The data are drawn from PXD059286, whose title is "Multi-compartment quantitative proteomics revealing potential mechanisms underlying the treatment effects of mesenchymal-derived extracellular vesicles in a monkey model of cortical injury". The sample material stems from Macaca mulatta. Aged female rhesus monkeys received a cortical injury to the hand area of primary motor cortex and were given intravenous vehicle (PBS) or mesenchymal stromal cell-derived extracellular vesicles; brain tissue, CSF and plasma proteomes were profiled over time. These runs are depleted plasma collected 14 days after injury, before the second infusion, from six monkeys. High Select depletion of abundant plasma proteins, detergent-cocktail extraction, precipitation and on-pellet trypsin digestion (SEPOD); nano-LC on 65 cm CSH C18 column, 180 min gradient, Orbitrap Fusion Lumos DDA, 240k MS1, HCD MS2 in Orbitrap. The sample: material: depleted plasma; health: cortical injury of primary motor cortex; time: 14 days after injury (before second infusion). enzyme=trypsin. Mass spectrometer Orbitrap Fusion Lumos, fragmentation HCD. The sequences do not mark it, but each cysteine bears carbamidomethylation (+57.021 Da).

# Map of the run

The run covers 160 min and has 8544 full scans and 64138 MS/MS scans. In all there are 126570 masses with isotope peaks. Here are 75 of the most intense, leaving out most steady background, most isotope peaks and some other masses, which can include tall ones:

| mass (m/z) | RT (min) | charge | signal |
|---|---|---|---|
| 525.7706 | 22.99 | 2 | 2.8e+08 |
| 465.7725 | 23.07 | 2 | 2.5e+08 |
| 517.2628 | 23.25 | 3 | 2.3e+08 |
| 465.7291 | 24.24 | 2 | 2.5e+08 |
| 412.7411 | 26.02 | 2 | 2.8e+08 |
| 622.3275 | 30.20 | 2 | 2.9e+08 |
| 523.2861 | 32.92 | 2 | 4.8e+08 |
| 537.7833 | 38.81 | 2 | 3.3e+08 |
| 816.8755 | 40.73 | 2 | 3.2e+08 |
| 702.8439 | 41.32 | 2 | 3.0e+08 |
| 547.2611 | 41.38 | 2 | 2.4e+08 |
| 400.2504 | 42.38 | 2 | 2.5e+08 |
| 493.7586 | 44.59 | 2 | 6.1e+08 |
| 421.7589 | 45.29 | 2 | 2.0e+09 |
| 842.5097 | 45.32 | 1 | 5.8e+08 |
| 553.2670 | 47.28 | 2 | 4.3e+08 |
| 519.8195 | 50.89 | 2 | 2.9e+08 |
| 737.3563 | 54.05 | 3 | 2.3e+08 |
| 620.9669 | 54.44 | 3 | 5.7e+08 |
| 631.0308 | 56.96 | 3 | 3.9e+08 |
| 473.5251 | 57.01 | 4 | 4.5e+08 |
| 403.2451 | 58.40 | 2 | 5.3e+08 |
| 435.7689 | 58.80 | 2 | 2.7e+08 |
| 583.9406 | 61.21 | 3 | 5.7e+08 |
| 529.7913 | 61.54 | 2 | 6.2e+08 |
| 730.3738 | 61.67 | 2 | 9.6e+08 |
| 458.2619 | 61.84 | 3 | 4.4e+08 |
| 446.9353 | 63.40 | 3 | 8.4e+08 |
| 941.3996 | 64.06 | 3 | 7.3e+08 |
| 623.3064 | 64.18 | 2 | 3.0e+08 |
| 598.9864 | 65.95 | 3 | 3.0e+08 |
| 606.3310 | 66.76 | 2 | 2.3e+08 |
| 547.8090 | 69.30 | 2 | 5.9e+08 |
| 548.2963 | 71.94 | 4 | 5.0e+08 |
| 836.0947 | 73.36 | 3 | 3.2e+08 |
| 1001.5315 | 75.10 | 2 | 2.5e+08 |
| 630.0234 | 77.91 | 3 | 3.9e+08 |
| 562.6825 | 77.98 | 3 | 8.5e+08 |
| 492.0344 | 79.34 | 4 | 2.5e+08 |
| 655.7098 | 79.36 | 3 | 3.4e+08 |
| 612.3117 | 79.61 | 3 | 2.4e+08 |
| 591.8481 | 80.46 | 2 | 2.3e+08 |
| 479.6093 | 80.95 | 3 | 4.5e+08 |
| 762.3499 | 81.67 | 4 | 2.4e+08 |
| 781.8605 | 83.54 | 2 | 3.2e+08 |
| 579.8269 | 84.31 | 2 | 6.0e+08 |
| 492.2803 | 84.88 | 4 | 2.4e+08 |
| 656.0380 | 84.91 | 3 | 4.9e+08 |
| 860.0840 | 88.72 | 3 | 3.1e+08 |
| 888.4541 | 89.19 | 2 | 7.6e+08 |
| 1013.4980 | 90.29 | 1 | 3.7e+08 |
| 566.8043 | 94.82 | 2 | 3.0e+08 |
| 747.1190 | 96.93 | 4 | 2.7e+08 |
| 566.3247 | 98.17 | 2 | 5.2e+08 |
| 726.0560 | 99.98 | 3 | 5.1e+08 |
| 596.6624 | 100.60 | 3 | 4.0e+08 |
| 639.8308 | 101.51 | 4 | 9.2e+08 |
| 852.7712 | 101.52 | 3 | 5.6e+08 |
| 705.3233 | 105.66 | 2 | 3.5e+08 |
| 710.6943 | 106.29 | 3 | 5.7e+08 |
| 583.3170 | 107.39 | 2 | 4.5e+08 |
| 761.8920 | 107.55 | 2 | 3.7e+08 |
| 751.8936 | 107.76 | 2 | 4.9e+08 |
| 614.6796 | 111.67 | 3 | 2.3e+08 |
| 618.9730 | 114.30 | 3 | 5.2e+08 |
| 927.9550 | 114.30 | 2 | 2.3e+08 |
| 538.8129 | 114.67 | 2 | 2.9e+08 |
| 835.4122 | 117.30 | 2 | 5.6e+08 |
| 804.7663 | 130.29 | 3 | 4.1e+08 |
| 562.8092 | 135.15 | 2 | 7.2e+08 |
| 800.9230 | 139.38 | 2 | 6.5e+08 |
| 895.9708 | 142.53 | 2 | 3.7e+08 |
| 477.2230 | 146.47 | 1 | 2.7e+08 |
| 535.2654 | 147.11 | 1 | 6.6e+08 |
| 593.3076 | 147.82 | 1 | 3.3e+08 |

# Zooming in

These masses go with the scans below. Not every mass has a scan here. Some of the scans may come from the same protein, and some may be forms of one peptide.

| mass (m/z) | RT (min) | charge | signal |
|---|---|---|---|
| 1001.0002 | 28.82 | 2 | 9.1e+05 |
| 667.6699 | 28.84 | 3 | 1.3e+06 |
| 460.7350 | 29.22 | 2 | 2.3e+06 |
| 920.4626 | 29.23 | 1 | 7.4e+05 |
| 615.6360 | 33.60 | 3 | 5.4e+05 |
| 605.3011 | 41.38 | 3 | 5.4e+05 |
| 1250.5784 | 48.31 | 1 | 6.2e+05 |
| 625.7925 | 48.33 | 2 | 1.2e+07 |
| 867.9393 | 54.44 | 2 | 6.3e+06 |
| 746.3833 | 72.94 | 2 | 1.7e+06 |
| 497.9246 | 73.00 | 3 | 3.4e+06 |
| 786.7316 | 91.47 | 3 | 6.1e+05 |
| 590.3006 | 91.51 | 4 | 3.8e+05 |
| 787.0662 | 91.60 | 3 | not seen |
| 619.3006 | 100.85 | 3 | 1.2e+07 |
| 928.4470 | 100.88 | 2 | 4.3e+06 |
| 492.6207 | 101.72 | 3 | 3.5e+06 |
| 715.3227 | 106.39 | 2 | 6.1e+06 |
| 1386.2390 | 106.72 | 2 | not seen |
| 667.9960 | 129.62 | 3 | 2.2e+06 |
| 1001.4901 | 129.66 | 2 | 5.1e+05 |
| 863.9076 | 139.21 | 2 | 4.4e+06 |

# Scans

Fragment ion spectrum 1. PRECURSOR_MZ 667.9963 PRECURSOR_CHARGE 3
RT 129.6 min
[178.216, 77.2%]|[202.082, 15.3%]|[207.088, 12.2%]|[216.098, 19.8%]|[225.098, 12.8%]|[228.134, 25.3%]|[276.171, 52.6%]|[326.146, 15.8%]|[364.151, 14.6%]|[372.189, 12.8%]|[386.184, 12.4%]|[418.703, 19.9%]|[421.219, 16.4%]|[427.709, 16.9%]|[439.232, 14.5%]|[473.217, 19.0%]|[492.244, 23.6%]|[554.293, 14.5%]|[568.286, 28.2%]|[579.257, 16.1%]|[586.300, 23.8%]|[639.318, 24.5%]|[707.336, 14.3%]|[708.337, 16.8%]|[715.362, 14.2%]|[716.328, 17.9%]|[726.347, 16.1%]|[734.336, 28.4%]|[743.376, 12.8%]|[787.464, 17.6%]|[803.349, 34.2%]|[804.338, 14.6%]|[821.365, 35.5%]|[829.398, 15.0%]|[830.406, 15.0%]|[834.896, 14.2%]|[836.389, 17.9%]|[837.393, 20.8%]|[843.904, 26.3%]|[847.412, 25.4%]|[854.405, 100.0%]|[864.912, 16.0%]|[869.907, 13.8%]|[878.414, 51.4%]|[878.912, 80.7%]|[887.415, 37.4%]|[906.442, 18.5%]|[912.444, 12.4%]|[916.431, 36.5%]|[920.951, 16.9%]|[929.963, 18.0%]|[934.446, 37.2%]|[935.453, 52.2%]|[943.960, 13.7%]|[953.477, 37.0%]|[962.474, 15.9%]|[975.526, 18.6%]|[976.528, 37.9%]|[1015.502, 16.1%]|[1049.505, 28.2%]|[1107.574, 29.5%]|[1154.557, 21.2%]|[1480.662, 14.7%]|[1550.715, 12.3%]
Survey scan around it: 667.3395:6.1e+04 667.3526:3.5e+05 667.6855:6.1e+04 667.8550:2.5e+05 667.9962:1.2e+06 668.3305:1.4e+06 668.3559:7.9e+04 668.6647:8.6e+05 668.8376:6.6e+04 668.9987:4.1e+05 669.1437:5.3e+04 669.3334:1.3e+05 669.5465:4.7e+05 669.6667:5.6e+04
Fragment assignments:
854.405 → b7
878.912 → b15-NH3++
276.171 → b2
935.453 → b8-H2O
878.414 → b15-H2O++
887.415 → b15++
953.477 → b8
1049.505 → y9
843.904 → b14++
228.134 → internal-QV
639.318 → b5
492.244 → b4
1154.557 → b10
418.703 → b7-H2O++
216.098 → internal-SQ
473.217 → internal-FTHS
716.328 → b12-NH3++
836.389 → b7-H2O
427.709 → b7++
708.337 → b6-H2O
726.347 → b6
962.474 → y8
326.146 → internal-THS
202.082 → internal-SN
364.151 → internal-SEF
439.232 → internal-THSL
554.293 → y5
834.896 → b14-H2O++
943.960 → b16++
225.098 → internal-HS
386.184 → internal-FTH
207.088 → internal-HS-H2O
Call: FKSEFSQVSNFFTHSLP
Probability correct: 0.99

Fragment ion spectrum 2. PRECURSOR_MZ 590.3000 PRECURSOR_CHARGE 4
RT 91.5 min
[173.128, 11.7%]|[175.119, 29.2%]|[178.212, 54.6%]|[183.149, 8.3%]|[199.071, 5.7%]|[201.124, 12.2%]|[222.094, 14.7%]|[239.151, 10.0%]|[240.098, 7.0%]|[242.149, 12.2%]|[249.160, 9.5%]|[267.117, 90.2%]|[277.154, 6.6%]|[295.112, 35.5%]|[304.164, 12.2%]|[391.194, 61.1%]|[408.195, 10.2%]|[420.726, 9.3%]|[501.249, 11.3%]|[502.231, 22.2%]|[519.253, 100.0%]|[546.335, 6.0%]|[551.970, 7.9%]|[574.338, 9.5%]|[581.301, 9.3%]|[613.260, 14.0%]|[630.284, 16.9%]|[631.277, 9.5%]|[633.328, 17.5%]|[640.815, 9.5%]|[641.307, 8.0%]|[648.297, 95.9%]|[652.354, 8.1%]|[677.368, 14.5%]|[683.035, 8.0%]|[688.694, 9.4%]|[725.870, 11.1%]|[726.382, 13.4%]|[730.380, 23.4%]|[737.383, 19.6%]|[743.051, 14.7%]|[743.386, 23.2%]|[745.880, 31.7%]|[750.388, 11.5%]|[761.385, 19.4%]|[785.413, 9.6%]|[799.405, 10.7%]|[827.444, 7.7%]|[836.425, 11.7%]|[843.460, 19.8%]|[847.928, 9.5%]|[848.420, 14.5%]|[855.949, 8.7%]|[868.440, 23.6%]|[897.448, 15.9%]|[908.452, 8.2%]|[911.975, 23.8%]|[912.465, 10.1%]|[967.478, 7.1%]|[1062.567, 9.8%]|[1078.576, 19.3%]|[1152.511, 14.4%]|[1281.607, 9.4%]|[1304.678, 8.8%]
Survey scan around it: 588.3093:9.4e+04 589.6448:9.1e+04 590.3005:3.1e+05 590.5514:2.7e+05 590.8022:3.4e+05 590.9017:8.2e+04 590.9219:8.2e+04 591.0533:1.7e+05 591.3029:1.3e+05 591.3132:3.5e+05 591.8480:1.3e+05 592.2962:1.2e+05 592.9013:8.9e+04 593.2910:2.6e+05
Fragment assignments:
519.253 → y4
648.297 → y5
267.117 → a2
391.194 → y3
295.112 → b2
745.880 → y12++
175.119 → y1
911.975 → y15++
868.440 → b7
730.380 → internal-PIKEDF
743.386 → y18+++ isotope
502.231 → y4-NH3
761.385 → y6
1078.576 → b9
630.284 → y5-H2O
743.051 → y18+++
1152.511 → y9
242.149 → internal-LQ
304.164 → y2
501.249 → y4-H2O
725.870 → b12++
799.405 → b13++
408.195 → b3
631.277 → y5-NH3
640.815 → y10++
847.928 → y14++
249.160 → internal-YL-CO
688.694 → y17+++
855.949 → b14++
908.452 → y7
967.478 → y16-NH3++
277.154 → internal-YL
Call: MYLQKGFPIKEDFLEQSER
Probability correct: 0.99

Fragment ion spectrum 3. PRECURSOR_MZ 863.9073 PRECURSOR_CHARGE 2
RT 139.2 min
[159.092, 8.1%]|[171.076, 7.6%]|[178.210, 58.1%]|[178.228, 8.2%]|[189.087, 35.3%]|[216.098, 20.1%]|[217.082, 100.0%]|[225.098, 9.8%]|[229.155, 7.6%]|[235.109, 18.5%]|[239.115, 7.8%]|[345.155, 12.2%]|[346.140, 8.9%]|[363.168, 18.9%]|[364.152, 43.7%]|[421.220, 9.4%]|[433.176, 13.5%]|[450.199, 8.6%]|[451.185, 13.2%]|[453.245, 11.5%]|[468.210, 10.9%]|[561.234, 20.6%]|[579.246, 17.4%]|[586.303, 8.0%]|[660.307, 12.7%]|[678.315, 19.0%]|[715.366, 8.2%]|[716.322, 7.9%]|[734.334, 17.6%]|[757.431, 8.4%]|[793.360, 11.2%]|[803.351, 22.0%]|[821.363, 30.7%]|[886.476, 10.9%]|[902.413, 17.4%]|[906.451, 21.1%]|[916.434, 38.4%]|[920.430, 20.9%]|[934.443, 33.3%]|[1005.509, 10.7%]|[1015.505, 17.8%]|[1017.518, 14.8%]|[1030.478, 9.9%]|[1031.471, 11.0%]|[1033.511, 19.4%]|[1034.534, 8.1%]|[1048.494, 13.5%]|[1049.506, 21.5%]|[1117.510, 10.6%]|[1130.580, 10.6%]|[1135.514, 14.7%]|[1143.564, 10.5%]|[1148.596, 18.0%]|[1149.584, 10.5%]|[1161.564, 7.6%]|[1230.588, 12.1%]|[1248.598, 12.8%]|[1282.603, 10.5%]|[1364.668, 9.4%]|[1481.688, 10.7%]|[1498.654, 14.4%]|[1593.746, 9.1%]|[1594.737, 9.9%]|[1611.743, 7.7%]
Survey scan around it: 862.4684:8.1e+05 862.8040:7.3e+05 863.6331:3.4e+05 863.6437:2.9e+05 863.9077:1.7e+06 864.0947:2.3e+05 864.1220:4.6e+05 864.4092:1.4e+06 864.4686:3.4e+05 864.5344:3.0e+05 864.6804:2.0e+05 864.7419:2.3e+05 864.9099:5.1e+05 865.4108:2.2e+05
Against scan 1, the neutral mass is about 275.17 Da lighter. The peaks in common include that scan's y9. Shifted by that mass: that scan's b4 to 217.082 (b2 here), b5 to 364.152 (b3 here), b6 to 451.185 (b4 here), b7 to 579.246 (b5 here), b8 to 678.315 (b6 here).
Fragment assignments:
217.082 → b2
364.152 → b3
189.087 → a2
1049.506 → y9
561.234 → b5-H2O
678.315 → b6
363.168 → internal-FSQ
579.246 → b5
1498.654 → b13
433.176 → b4-H2O
451.185 → b4
660.307 → b6-H2O
345.155 → internal-FSQ-H2O
453.245 → y4
1130.580 → y10-H2O
1594.737 → b14-NH3
1593.746 → b14-H2O
346.140 → b3-H2O
1611.743 → b14
229.155 → y2
Call: SEFSQVSNFFTHSLP
Probability correct: 0.99

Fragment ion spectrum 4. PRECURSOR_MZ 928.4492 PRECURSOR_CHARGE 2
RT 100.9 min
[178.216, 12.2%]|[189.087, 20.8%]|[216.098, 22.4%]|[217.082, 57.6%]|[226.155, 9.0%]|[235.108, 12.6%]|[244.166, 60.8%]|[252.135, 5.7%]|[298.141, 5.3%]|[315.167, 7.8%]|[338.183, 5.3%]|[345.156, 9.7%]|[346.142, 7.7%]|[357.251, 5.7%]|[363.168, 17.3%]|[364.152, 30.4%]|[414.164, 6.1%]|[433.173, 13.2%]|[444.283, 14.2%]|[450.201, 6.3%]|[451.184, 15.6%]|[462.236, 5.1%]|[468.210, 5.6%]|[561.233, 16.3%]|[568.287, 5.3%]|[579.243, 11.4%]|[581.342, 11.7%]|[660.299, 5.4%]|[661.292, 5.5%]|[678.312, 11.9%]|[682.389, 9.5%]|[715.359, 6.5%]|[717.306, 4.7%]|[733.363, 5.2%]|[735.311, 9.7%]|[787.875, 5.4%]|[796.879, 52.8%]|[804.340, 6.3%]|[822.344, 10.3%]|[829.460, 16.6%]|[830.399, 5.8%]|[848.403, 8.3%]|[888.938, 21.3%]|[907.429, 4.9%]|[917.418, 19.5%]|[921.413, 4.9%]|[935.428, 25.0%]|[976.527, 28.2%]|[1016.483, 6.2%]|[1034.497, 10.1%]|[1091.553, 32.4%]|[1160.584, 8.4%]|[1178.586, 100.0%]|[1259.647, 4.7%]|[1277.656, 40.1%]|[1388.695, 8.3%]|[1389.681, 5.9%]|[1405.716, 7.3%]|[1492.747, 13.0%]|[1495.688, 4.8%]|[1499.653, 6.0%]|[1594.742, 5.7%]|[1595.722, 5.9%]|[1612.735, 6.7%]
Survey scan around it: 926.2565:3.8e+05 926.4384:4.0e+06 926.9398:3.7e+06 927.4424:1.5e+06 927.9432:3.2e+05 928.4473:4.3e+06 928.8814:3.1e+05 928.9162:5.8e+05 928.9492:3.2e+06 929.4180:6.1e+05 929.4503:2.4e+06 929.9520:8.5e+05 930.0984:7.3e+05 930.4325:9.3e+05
Compared with scan 3, this peptide measures about 129.08 Da heavier. The peaks in common include that scan's b2, b3, b4, b5 and b6. Moved by the same mass: that scan's y9 to 1178.586 (y10 here).
Fragment assignments:
1178.586 → y10
244.166 → y2
217.082 → b2
1277.656 → y11
1091.553 → y9
364.152 → b3
976.527 → y8
216.098 → internal-SQ
189.087 → a2
363.168 → internal-FSQ
829.460 → y7
561.233 → b5-H2O
451.184 → b4
444.283 → y4
433.173 → b4-H2O
1492.747 → y13
235.108 → internal-FS
678.312 → b6
581.342 → y5
579.243 → b5
345.156 → internal-FSQ-H2O
682.389 → y6
226.155 → y2-H2O
1160.584 → y10-H2O
1388.695 → y12-NH3
315.167 → internal-SQV
346.142 → b3-H2O
1405.716 → y12
1612.735 → b14
1499.653 → b13
357.251 → y3
660.299 → b6-H2O
338.183 → internal-HSL
462.236 → internal-FSQV
1259.647 → y11-H2O
Call: SEFSQVSN[Deamidated]FFTHSLPK
Probability correct: 0.99

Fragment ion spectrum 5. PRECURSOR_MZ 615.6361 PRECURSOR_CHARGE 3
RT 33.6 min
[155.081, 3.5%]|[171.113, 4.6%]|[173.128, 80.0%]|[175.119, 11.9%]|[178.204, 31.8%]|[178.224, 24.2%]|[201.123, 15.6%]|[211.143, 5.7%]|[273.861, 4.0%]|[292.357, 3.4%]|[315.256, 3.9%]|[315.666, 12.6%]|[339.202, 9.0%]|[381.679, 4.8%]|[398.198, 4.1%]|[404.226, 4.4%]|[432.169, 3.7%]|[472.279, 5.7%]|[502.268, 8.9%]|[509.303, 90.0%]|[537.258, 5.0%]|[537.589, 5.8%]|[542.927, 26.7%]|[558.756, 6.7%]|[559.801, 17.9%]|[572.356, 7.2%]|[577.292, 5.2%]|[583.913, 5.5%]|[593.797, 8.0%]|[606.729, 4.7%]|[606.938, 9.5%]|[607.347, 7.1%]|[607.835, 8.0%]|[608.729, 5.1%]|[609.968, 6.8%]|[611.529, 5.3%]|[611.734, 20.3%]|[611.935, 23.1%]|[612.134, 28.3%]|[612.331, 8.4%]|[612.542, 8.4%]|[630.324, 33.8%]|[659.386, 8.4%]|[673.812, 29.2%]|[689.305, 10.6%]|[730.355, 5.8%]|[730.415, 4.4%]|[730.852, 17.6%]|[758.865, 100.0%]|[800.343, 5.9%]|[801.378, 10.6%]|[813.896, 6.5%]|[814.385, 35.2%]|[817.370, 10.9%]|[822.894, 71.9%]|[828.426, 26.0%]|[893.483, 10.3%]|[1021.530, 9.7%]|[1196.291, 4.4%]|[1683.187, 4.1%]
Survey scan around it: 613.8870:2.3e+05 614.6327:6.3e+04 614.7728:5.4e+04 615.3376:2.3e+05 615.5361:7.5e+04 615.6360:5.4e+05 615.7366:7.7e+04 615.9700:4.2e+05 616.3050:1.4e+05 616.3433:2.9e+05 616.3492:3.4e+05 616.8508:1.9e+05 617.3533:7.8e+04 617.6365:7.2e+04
Fragment assignments:
758.865 → y13++
173.128 → a2
822.894 → y14++
814.385 → y14-NH3++
630.324 → y5
673.812 → y11++
828.426 → y7
201.123 → b2
315.666 → y5++
175.119 → y1
593.797 → y10++
609.968 → precursor-NH3+++
813.896 → y14-H2O++
730.355 → y12++
171.113 → internal-GI
404.226 → y3
Call: SLQGICSRDPTPEQTR
Probability correct: 0.99

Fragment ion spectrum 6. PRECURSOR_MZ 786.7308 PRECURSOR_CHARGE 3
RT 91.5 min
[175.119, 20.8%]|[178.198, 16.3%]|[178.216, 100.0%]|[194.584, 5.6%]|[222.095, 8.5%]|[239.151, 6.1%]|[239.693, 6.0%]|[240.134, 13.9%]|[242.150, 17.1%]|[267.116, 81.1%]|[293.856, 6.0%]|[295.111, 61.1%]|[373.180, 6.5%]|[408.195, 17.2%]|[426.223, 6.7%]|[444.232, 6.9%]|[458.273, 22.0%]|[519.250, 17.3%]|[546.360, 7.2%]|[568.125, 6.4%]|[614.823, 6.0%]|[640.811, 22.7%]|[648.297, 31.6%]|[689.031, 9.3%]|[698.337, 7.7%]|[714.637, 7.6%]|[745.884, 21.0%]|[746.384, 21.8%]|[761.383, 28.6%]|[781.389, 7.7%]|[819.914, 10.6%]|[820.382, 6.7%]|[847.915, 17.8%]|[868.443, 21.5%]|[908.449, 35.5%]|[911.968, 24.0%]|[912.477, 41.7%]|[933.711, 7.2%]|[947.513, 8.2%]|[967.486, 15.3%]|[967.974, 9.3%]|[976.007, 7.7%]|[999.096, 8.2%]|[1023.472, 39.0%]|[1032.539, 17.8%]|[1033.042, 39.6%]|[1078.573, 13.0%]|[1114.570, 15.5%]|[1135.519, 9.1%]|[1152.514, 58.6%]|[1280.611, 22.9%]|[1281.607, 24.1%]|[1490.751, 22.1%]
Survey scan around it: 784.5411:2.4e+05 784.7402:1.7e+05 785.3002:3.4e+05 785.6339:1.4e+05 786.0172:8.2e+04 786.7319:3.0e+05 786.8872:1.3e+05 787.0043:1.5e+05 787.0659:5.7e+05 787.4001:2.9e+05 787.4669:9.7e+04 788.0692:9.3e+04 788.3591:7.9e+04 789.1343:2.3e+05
The same neutral mass as scan 2, at another charge and at about the same time. Shared peaks include scan 2's y5, y6, y7, y9, y10++, y12++, y14++ and y15++.
Fragment assignments:
267.116 → a2
295.111 → b2
1152.514 → y9
912.477 → y15++ isotope
1033.042 → y17++ isotope
1023.472 → y8
908.449 → y7
648.297 → y5
761.383 → y6
1281.607 → y10 isotope
911.968 → y15++
1280.611 → y10
640.811 → y10++
1490.751 → y12
746.384 → y12++ isotope
868.443 → b7
745.884 → y12++
175.119 → y1
1032.539 → y17++
847.915 → y14++
519.250 → y4
408.195 → b3
242.150 → internal-LQ
967.486 → y16-NH3++
1078.573 → b9
976.007 → y16++
373.180 → y3-H2O
Call: MYLQKGFPIKEDFLEQSER
Probability correct: 0.99

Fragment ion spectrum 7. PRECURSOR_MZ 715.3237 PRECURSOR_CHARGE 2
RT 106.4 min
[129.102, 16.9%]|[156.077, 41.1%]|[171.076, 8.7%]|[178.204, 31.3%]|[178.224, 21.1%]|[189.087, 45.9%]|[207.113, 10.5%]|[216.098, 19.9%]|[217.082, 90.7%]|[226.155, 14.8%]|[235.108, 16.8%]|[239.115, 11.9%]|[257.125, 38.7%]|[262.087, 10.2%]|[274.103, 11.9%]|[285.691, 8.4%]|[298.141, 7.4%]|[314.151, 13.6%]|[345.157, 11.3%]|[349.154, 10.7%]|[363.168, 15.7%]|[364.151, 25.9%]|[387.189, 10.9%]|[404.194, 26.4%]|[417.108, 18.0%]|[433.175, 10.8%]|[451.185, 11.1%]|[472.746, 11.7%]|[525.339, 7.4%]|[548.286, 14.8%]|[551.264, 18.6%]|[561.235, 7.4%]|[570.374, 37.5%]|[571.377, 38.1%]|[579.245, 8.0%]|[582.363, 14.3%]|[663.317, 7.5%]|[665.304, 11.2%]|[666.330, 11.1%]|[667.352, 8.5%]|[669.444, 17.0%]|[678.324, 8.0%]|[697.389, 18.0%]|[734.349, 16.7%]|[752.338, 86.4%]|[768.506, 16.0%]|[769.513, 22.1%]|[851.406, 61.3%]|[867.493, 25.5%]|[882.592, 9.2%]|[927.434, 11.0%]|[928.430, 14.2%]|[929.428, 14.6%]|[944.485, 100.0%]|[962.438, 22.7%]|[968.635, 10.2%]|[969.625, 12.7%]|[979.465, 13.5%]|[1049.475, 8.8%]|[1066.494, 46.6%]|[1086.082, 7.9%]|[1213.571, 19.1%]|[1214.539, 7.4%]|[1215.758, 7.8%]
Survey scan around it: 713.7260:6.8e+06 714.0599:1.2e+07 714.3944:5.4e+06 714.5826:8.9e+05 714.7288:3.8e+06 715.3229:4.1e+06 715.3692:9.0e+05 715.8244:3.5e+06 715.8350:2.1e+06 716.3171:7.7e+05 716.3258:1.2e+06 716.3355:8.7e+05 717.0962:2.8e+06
Relative to scan 3, the neutral mass is about 297.17 Da lighter. Recurring here: scan 3's b2, b3, b4 and b5. Moved by the same mass: scan 3's y4 to 156.077 (y1 here), y9 to 752.338 (y6 here).
Fragment assignments:
217.082 → b2
752.338 → y6
851.406 → y7
1066.494 → y9
189.087 → a2
156.077 → y1
257.125 → y2
404.194 → y3
364.151 → b3
962.438 → y8-NH3
216.098 → internal-SQ
1213.571 → y10
551.264 → y4
235.108 → internal-FS
363.168 → internal-FSQ
979.465 → y8
239.115 → y2-H2O
345.157 → internal-FSQ-H2O
665.304 → y5
451.185 → b4
433.175 → b4-H2O
349.154 → internal-SNF
207.113 → internal-FS-CO
1049.475 → y9-NH3
579.245 → b5
561.235 → b5-H2O
Call: SEFSQVSNFFTH
Probability correct: 0.99

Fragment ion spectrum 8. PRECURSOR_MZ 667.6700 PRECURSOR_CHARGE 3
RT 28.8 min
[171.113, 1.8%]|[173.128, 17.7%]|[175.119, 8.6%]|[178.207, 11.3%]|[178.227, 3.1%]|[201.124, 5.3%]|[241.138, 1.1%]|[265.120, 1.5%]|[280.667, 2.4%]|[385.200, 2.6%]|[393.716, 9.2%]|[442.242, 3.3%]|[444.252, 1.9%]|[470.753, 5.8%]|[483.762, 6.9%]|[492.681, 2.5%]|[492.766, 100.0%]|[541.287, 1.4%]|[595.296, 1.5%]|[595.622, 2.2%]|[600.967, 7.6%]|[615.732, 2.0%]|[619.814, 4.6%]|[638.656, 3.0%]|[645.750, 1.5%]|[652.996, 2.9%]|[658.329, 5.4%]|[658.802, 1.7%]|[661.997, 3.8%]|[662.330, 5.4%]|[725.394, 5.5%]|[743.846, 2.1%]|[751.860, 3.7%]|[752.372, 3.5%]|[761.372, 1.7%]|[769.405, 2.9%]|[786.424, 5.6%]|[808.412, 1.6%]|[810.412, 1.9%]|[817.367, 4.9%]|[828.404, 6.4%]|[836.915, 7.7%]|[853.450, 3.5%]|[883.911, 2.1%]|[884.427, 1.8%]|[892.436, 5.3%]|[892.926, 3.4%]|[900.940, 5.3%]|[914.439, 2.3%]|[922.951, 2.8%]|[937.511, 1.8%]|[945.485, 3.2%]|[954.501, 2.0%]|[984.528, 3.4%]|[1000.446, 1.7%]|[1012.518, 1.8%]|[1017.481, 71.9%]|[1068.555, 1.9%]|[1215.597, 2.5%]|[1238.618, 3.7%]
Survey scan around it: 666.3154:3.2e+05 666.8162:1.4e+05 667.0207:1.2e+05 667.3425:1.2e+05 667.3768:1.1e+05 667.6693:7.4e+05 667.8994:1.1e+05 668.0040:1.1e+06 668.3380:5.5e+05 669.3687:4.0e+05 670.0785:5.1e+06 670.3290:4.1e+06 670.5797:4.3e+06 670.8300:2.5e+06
Against scan 5, the neutral mass is about 156.10 Da heavier. Recurring here: scan 5's b2 and y1. Shifted by that mass, divided by the ion's charge: scan 5's y5 to 786.424 (y6 here), y5++ to 393.716 (y6++ here), y7 to 984.528 (y8 here), y11++ to 751.860 (y12++ here), y12++ to 808.412 (y13++ here).
Fragment assignments:
492.766 → y8++
1017.481 → b9
173.128 → a2
393.716 → y6++
175.119 → y1
836.915 → y14++
600.967 → y15+++
483.762 → y8-H2O++
828.404 → y14-NH3++
786.424 → y6
662.330 → precursor-NH3+++ isotope
201.124 → b2
900.940 → y15++
892.436 → y15-NH3++
619.814 → y10-NH3++
661.997 → precursor-NH3+++
1238.618 → y10-NH3
751.860 → y12++
984.528 → y8
638.656 → y16+++
769.405 → y6-NH3
385.200 → y6-NH3++
280.667 → y4++
171.113 → internal-GI
1000.446 → b9-NH3
808.412 → y13++
Call: SLQGICSRDPTPEQTRR
Probability correct: 0.99

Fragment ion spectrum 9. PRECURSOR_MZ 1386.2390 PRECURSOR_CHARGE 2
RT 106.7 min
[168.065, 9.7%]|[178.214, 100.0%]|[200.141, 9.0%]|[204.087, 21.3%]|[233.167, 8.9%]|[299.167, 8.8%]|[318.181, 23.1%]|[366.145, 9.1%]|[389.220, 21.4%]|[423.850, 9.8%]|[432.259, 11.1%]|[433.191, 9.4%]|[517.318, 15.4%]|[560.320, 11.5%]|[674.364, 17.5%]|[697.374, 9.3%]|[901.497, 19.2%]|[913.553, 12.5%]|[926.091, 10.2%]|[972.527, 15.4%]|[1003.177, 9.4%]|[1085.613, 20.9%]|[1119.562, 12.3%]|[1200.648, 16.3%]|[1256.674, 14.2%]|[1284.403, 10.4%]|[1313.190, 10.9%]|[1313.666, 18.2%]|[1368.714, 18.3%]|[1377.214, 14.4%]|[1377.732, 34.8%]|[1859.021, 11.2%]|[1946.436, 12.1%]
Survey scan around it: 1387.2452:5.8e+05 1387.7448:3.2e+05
Fragment assignments:
1377.732 → precursor-NH3++
318.181 → b3
389.220 → b4
1085.613 → y9
901.497 → y7
674.364 → y5
1200.648 → y10
972.527 → y8
517.318 → b5
913.553 → b9
560.320 → y4
432.259 → y3
1313.190 → b24++
200.141 → internal-AK
233.167 → a2
Call: LFGAKPVSLTGKQEDDLANINQWVK
Probability correct: 0.99

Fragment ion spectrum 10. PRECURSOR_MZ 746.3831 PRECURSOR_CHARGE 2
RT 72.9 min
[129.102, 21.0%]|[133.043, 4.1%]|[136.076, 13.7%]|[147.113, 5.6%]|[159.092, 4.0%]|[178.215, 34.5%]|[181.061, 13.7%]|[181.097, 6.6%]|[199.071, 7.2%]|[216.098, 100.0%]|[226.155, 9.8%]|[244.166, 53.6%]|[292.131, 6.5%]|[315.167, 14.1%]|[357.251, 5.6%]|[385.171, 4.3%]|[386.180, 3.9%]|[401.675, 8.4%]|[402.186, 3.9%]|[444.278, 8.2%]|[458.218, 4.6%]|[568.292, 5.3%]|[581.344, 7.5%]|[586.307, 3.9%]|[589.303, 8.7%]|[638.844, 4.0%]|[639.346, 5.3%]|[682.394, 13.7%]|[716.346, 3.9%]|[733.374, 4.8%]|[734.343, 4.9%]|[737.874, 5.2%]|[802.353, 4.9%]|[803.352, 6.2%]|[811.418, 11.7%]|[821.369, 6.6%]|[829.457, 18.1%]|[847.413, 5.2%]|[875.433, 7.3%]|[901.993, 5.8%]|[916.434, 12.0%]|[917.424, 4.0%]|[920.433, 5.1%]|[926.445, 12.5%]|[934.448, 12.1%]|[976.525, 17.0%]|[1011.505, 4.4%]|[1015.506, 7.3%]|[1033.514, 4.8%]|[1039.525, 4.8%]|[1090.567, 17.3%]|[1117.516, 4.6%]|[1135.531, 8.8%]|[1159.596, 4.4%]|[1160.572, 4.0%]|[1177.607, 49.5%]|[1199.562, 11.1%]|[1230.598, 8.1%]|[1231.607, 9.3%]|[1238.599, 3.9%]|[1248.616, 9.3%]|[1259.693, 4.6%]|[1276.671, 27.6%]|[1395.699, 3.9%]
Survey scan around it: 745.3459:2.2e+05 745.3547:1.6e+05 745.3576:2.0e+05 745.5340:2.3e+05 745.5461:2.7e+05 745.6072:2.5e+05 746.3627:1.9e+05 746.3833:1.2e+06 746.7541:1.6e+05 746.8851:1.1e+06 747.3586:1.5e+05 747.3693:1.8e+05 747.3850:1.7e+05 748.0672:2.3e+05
Compared with scan 4, the neutral mass is about 364.13 Da lighter. Recurring here: that scan's y2, y3, y4, y5, y6, y7 and y8. Moved by the same mass: scan 4's b13 to 1135.531 (b10 here), b14 to 1248.616 (b11 here).
Fragment assignments:
216.098 → b2
244.166 → y2
1177.607 → y10
1276.671 → y11
129.102 → y1-H2O
829.457 → y7
1090.567 → y9
976.525 → y8
315.167 → b3
682.394 → y6
226.155 → y2-H2O
1231.607 → b11-H2O isotope
1248.616 → b11
1135.531 → b10
589.303 → y10++
444.278 → y4
1230.598 → b11-H2O
581.344 → y5
199.071 → b2-NH3
147.113 → y1
357.251 → y3
639.346 → y11++ isotope
737.874 → precursor-NH3++
1117.516 → b10-H2O
1159.596 → y10-H2O
385.171 → b4-NH3
1160.572 → y10-NH3
638.844 → y11++
Call: SQVSNFFTHSLPK
Probability correct: 0.99

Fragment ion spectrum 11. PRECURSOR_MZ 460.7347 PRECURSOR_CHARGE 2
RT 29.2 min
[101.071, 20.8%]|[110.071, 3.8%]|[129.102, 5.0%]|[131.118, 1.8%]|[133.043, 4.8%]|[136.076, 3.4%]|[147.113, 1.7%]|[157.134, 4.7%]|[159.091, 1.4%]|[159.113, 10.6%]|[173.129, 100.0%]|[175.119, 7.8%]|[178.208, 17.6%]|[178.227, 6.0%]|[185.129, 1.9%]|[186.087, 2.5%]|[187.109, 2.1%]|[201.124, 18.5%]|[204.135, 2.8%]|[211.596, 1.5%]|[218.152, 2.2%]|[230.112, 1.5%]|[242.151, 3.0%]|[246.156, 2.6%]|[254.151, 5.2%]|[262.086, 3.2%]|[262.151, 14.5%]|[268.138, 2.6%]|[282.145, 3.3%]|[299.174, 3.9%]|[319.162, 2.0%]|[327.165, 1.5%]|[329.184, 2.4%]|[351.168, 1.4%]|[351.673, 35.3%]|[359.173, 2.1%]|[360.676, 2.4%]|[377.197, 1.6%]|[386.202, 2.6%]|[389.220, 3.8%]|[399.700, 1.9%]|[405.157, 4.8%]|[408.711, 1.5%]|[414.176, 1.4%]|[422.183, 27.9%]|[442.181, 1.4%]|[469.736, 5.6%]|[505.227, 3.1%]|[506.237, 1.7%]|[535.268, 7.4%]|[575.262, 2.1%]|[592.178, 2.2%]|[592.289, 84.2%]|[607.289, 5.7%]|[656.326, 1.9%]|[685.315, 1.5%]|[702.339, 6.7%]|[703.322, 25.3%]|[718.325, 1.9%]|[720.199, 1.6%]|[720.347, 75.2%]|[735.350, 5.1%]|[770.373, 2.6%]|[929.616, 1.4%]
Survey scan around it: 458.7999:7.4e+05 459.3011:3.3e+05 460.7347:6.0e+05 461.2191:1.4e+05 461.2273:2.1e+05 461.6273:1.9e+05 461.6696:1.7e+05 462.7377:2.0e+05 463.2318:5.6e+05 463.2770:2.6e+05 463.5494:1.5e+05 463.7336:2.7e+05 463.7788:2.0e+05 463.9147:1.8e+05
Against scan 5, the neutral mass is about 924.43 Da lighter. Recurring here: that scan's b2 and y1. Shifted by that mass, divided by the ion's charge: scan 5's y12++ to 268.138 (y4++ here), y14++ to 360.676 (y6++ here).
Fragment assignments:
173.129 → a2
592.289 → y5
720.347 → y6
351.673 → y6-H2O++
422.183 → y3
703.322 → y6-NH3
101.071 → Q immonium
201.124 → b2
262.151 → y2
175.119 → y1
535.268 → y4
702.339 → y6-H2O
133.043 → C(cam) immonium
405.157 → y3-NH3
299.174 → internal-LQG
242.151 → internal-LQ
386.202 → b4
268.138 → y4++
186.087 → internal-QG
360.676 → y6++
329.184 → b3
575.262 → y5-NH3
408.711 → y7-NH3++
Call: SLQGICSR
Probability correct: 0.99

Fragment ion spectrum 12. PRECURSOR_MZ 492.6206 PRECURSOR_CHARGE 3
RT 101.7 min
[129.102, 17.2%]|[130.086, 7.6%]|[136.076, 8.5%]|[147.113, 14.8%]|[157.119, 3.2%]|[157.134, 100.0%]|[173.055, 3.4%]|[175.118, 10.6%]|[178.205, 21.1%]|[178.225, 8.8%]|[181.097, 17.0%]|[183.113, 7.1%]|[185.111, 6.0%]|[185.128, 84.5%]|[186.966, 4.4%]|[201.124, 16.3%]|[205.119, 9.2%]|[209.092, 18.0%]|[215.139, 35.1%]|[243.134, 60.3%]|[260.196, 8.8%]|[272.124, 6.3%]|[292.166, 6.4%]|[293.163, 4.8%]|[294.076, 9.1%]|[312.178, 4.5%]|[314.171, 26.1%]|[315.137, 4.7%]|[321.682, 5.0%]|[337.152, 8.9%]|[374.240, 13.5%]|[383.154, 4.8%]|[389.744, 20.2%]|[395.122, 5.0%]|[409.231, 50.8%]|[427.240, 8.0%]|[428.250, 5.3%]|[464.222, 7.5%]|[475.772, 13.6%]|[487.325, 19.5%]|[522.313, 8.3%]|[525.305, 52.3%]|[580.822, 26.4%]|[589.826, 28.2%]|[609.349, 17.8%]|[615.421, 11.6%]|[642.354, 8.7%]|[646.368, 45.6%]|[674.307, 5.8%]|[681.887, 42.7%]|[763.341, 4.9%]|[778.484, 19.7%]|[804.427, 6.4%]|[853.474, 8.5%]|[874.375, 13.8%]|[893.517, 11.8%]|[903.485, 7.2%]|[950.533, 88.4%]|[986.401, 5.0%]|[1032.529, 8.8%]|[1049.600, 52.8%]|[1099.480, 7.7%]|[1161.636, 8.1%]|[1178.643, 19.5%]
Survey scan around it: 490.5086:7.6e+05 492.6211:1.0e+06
Fragment assignments:
157.134 → a2
950.533 → y8
185.128 → b2
243.134 → internal-LE
1049.600 → y9
525.305 → y9++
646.368 → y11++
681.887 → y12++
215.139 → internal-LE-CO
589.826 → y10++
580.822 → y10-H2O++
314.171 → internal-ALE
389.744 → y6++
778.484 → y6
1178.643 → y10
487.325 → y4
129.102 → y1-H2O
147.113 → y1
475.772 → y8++
374.240 → y3
893.517 → y7
615.421 → y5
260.196 → y2
136.076 → Y immonium
130.086 → y1-NH3
292.166 → internal-YK
272.124 → internal-VGD
173.055 → internal-GD
Call: IALEVGDYKINLK
Probability correct: 0.99
Probably co-isolated: EPQDSYHFLPFSLPHR, charge 4, m/z 493.24; its peaks: y1 175.118, y2 312.178, y3 409.231, y4 522.313, y5 609.349, y7 853.474

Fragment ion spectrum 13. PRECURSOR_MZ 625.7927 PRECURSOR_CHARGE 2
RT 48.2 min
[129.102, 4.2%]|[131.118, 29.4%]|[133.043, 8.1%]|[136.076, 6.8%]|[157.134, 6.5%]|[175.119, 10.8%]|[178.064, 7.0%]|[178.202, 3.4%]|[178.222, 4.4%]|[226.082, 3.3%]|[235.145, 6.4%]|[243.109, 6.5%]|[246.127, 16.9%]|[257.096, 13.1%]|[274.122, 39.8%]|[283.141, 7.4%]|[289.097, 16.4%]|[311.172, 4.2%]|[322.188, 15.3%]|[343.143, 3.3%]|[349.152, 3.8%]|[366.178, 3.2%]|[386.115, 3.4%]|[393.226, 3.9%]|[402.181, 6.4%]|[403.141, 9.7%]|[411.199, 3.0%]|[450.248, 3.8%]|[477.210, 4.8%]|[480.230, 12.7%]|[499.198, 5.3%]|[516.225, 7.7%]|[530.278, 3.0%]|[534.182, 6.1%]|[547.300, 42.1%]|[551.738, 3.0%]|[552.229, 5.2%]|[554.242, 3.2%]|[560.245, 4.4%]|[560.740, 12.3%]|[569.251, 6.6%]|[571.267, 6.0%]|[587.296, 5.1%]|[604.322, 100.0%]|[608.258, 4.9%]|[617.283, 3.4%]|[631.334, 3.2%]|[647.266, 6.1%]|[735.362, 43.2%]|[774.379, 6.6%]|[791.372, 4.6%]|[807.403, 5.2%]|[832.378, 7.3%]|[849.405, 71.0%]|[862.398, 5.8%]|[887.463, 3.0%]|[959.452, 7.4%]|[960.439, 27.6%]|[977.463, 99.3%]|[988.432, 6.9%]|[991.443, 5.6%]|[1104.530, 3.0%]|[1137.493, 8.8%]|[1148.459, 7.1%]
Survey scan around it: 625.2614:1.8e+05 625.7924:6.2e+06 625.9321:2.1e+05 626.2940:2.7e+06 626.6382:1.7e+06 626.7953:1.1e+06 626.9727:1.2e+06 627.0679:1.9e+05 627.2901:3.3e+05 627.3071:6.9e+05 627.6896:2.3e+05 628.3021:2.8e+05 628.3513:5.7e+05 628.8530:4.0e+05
Fragment assignments:
604.322 → y6
977.463 → y9
849.405 → y8
735.362 → y7
547.300 → y5
274.122 → b2
960.439 → y9-NH3
246.127 → a2
289.097 → internal-CQ
322.188 → y2
560.740 → y10-NH3++
175.119 → y1
403.141 → internal-CQN
1137.493 → y10
133.043 → C(cam) immonium
516.225 → b4
283.141 → internal-GPGA
832.378 → y8-NH3
569.251 → y10++
243.109 → internal-QN
402.181 → b3
647.266 → b5
534.182 → internal-CQNM
499.198 → b4-NH3
587.296 → y6-NH3
393.226 → y3
450.248 → y4
617.283 → precursor-NH3++
343.143 → internal-MGPG
530.278 → y5-NH3
Call: LCQNMGPGAFR
Probability correct: 0.99
Probably co-isolated: KCSTSPLLEACTFHRA, charge 3, m/z 626.64; its peaks: b4 477.210, y5 631.334, b7 774.379, y7 862.398, b8 887.463, y8 991.443, y9 1104.530

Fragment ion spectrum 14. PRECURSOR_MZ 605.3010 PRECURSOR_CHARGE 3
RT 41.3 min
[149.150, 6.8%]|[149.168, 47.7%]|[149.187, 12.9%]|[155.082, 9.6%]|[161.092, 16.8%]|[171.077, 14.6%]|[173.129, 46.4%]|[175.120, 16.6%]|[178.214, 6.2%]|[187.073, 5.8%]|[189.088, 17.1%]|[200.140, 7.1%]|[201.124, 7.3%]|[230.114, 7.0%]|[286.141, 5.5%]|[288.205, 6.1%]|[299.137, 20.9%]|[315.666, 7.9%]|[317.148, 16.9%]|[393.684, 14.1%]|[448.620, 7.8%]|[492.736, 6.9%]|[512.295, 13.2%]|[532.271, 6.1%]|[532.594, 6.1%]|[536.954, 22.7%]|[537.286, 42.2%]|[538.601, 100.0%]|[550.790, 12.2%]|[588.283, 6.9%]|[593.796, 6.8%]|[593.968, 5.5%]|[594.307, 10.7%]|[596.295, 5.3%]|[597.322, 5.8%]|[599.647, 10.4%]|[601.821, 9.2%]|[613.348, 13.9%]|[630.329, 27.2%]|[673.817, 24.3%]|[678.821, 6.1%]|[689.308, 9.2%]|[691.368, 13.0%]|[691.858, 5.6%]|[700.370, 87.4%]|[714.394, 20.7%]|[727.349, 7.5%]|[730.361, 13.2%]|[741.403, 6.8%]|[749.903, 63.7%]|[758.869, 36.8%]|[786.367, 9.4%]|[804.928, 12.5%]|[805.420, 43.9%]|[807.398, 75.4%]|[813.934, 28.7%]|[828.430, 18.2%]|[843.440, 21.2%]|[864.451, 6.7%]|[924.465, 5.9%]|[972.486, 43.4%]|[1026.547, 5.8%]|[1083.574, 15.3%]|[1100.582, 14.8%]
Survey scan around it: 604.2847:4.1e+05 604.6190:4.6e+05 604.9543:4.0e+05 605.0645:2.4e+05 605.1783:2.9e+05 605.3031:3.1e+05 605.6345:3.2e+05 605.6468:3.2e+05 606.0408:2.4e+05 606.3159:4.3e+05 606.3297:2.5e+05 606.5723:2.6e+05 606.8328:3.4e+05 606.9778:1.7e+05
Fragment assignments:
538.601 → y14+++
807.398 → y14++
173.129 → a2
758.869 → y13++
630.329 → y5
673.817 → y11++
828.430 → y7
175.120 → y1
730.361 → y12++
315.666 → y5++
201.124 → b2
593.796 → y10++
Call: SLPGICSRDPTPEQTR
Probability correct: 0.99
Probably co-isolated: STQVGEIKEETTSHLR, charge 3, m/z 605.65; its peaks: b2 189.088, y2 288.205, b3 317.148, y4 512.295, y5 613.348, y6 714.394, y7 843.440, y8 972.486, y9 1100.582

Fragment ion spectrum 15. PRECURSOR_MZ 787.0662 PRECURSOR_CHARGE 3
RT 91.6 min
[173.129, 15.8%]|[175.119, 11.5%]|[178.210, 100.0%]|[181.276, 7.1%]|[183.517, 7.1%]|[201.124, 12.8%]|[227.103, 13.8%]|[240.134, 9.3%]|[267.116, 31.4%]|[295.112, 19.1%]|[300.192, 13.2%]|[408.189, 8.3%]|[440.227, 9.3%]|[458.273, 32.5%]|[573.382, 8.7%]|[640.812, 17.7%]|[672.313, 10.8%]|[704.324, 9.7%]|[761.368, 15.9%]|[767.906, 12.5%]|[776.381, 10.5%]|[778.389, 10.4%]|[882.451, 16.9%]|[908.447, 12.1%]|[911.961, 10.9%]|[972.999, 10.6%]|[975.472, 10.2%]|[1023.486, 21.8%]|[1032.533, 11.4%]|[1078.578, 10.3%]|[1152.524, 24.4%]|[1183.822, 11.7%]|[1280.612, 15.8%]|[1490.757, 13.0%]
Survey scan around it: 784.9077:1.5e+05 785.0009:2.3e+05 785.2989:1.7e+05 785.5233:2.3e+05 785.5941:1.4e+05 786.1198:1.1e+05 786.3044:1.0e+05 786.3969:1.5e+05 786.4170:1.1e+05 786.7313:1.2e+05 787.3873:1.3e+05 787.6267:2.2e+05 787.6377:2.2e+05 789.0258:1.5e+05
Fragment assignments:
267.116 → a2
1152.524 → y9
1023.486 → y8
295.112 → b2
640.812 → y10++
761.368 → y6
1280.612 → y10
1490.757 → y12
908.447 → y7
175.119 → y1
1032.533 → y17++
911.961 → y15++
1078.578 → b9
408.189 → b3
Call: MYLQKGFPIKEDFLEQSER selected as M+1
Probability correct: 0.99

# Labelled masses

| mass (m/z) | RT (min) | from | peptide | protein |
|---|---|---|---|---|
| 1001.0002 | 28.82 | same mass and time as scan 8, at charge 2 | SLQGICSRDPTPEQTRR | a variant or close relative of Alpha-2-antiplasmin (G7NHS7) |
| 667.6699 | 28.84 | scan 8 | SLQGICSRDPTPEQTRR | a variant or close relative of Alpha-2-antiplasmin (G7NHS7) |
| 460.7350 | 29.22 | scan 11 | SLQGICSR | a variant or close relative of Alpha-2-antiplasmin (G7NHS7) |
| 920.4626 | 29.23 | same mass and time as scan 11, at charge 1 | SLQGICSR | a variant or close relative of Alpha-2-antiplasmin (G7NHS7) |
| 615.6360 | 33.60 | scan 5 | SLQGICSRDPTPEQTR | a variant or close relative of Alpha-2-antiplasmin (G7NHS7) |
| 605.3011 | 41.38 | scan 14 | SLPGICSRDPTPEQTR | Alpha-2-antiplasmin (G7NHS7) |
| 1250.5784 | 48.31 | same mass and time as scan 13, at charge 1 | LCQNMGPGAFR | Alpha-2-antiplasmin (G7NHS7) |
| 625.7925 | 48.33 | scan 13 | LCQNMGPGAFR | Alpha-2-antiplasmin (G7NHS7) |
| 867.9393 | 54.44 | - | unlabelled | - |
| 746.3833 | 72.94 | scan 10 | SQVSNFFTHSLPK | Histidine-rich glycoprotein (G7MJ28) |
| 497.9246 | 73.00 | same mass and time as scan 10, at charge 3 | SQVSNFFTHSLPK | Histidine-rich glycoprotein (G7MJ28) |
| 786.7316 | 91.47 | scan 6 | MYLQKGFPIKEDFLEQSER | Alpha-2-antiplasmin (G7NHS7) |
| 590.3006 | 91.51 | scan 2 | MYLQKGFPIKEDFLEQSER | Alpha-2-antiplasmin (G7NHS7) |
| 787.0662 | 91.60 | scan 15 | MYLQKGFPIKEDFLEQSER selected as M+1 | Alpha-2-antiplasmin (G7NHS7) |
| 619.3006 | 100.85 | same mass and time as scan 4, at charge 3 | SEFSQVSN[Deamidated]FFTHSLPK | Histidine-rich glycoprotein (G7MJ28) |
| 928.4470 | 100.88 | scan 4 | SEFSQVSN[Deamidated]FFTHSLPK | Histidine-rich glycoprotein (G7MJ28) |
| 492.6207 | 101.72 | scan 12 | IALEVGDYKINLK | CDH1 |
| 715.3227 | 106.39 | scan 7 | SEFSQVSNFFTH | Histidine-rich glycoprotein (G7MJ28) |
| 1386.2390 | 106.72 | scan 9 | LFGAKPVSLTGKQEDDLANINQWVK | Alpha-2-antiplasmin (G7NHS7) |
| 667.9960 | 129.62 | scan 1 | FKSEFSQVSNFFTHSLP | Histidine-rich glycoprotein (G7MJ28) |
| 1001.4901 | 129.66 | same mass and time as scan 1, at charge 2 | FKSEFSQVSNFFTHSLP | Histidine-rich glycoprotein (G7MJ28) |
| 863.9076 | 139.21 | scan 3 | SEFSQVSNFFTHSLP | Histidine-rich glycoprotein (G7MJ28) |

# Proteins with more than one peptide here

- Scans 1, 3, 4, 7 and 10: 5 peptides of Histidine-rich glycoprotein (EGK_11809, G7MJ28). These scans cover residues 503-520 of its 520 residues.
- Scans 2, 5, 6, 8, 9, 11, 13, 14 and 15: 7 peptides of Alpha-2-antiplasmin (EGK_07989, G7NHS7) or of its close relatives.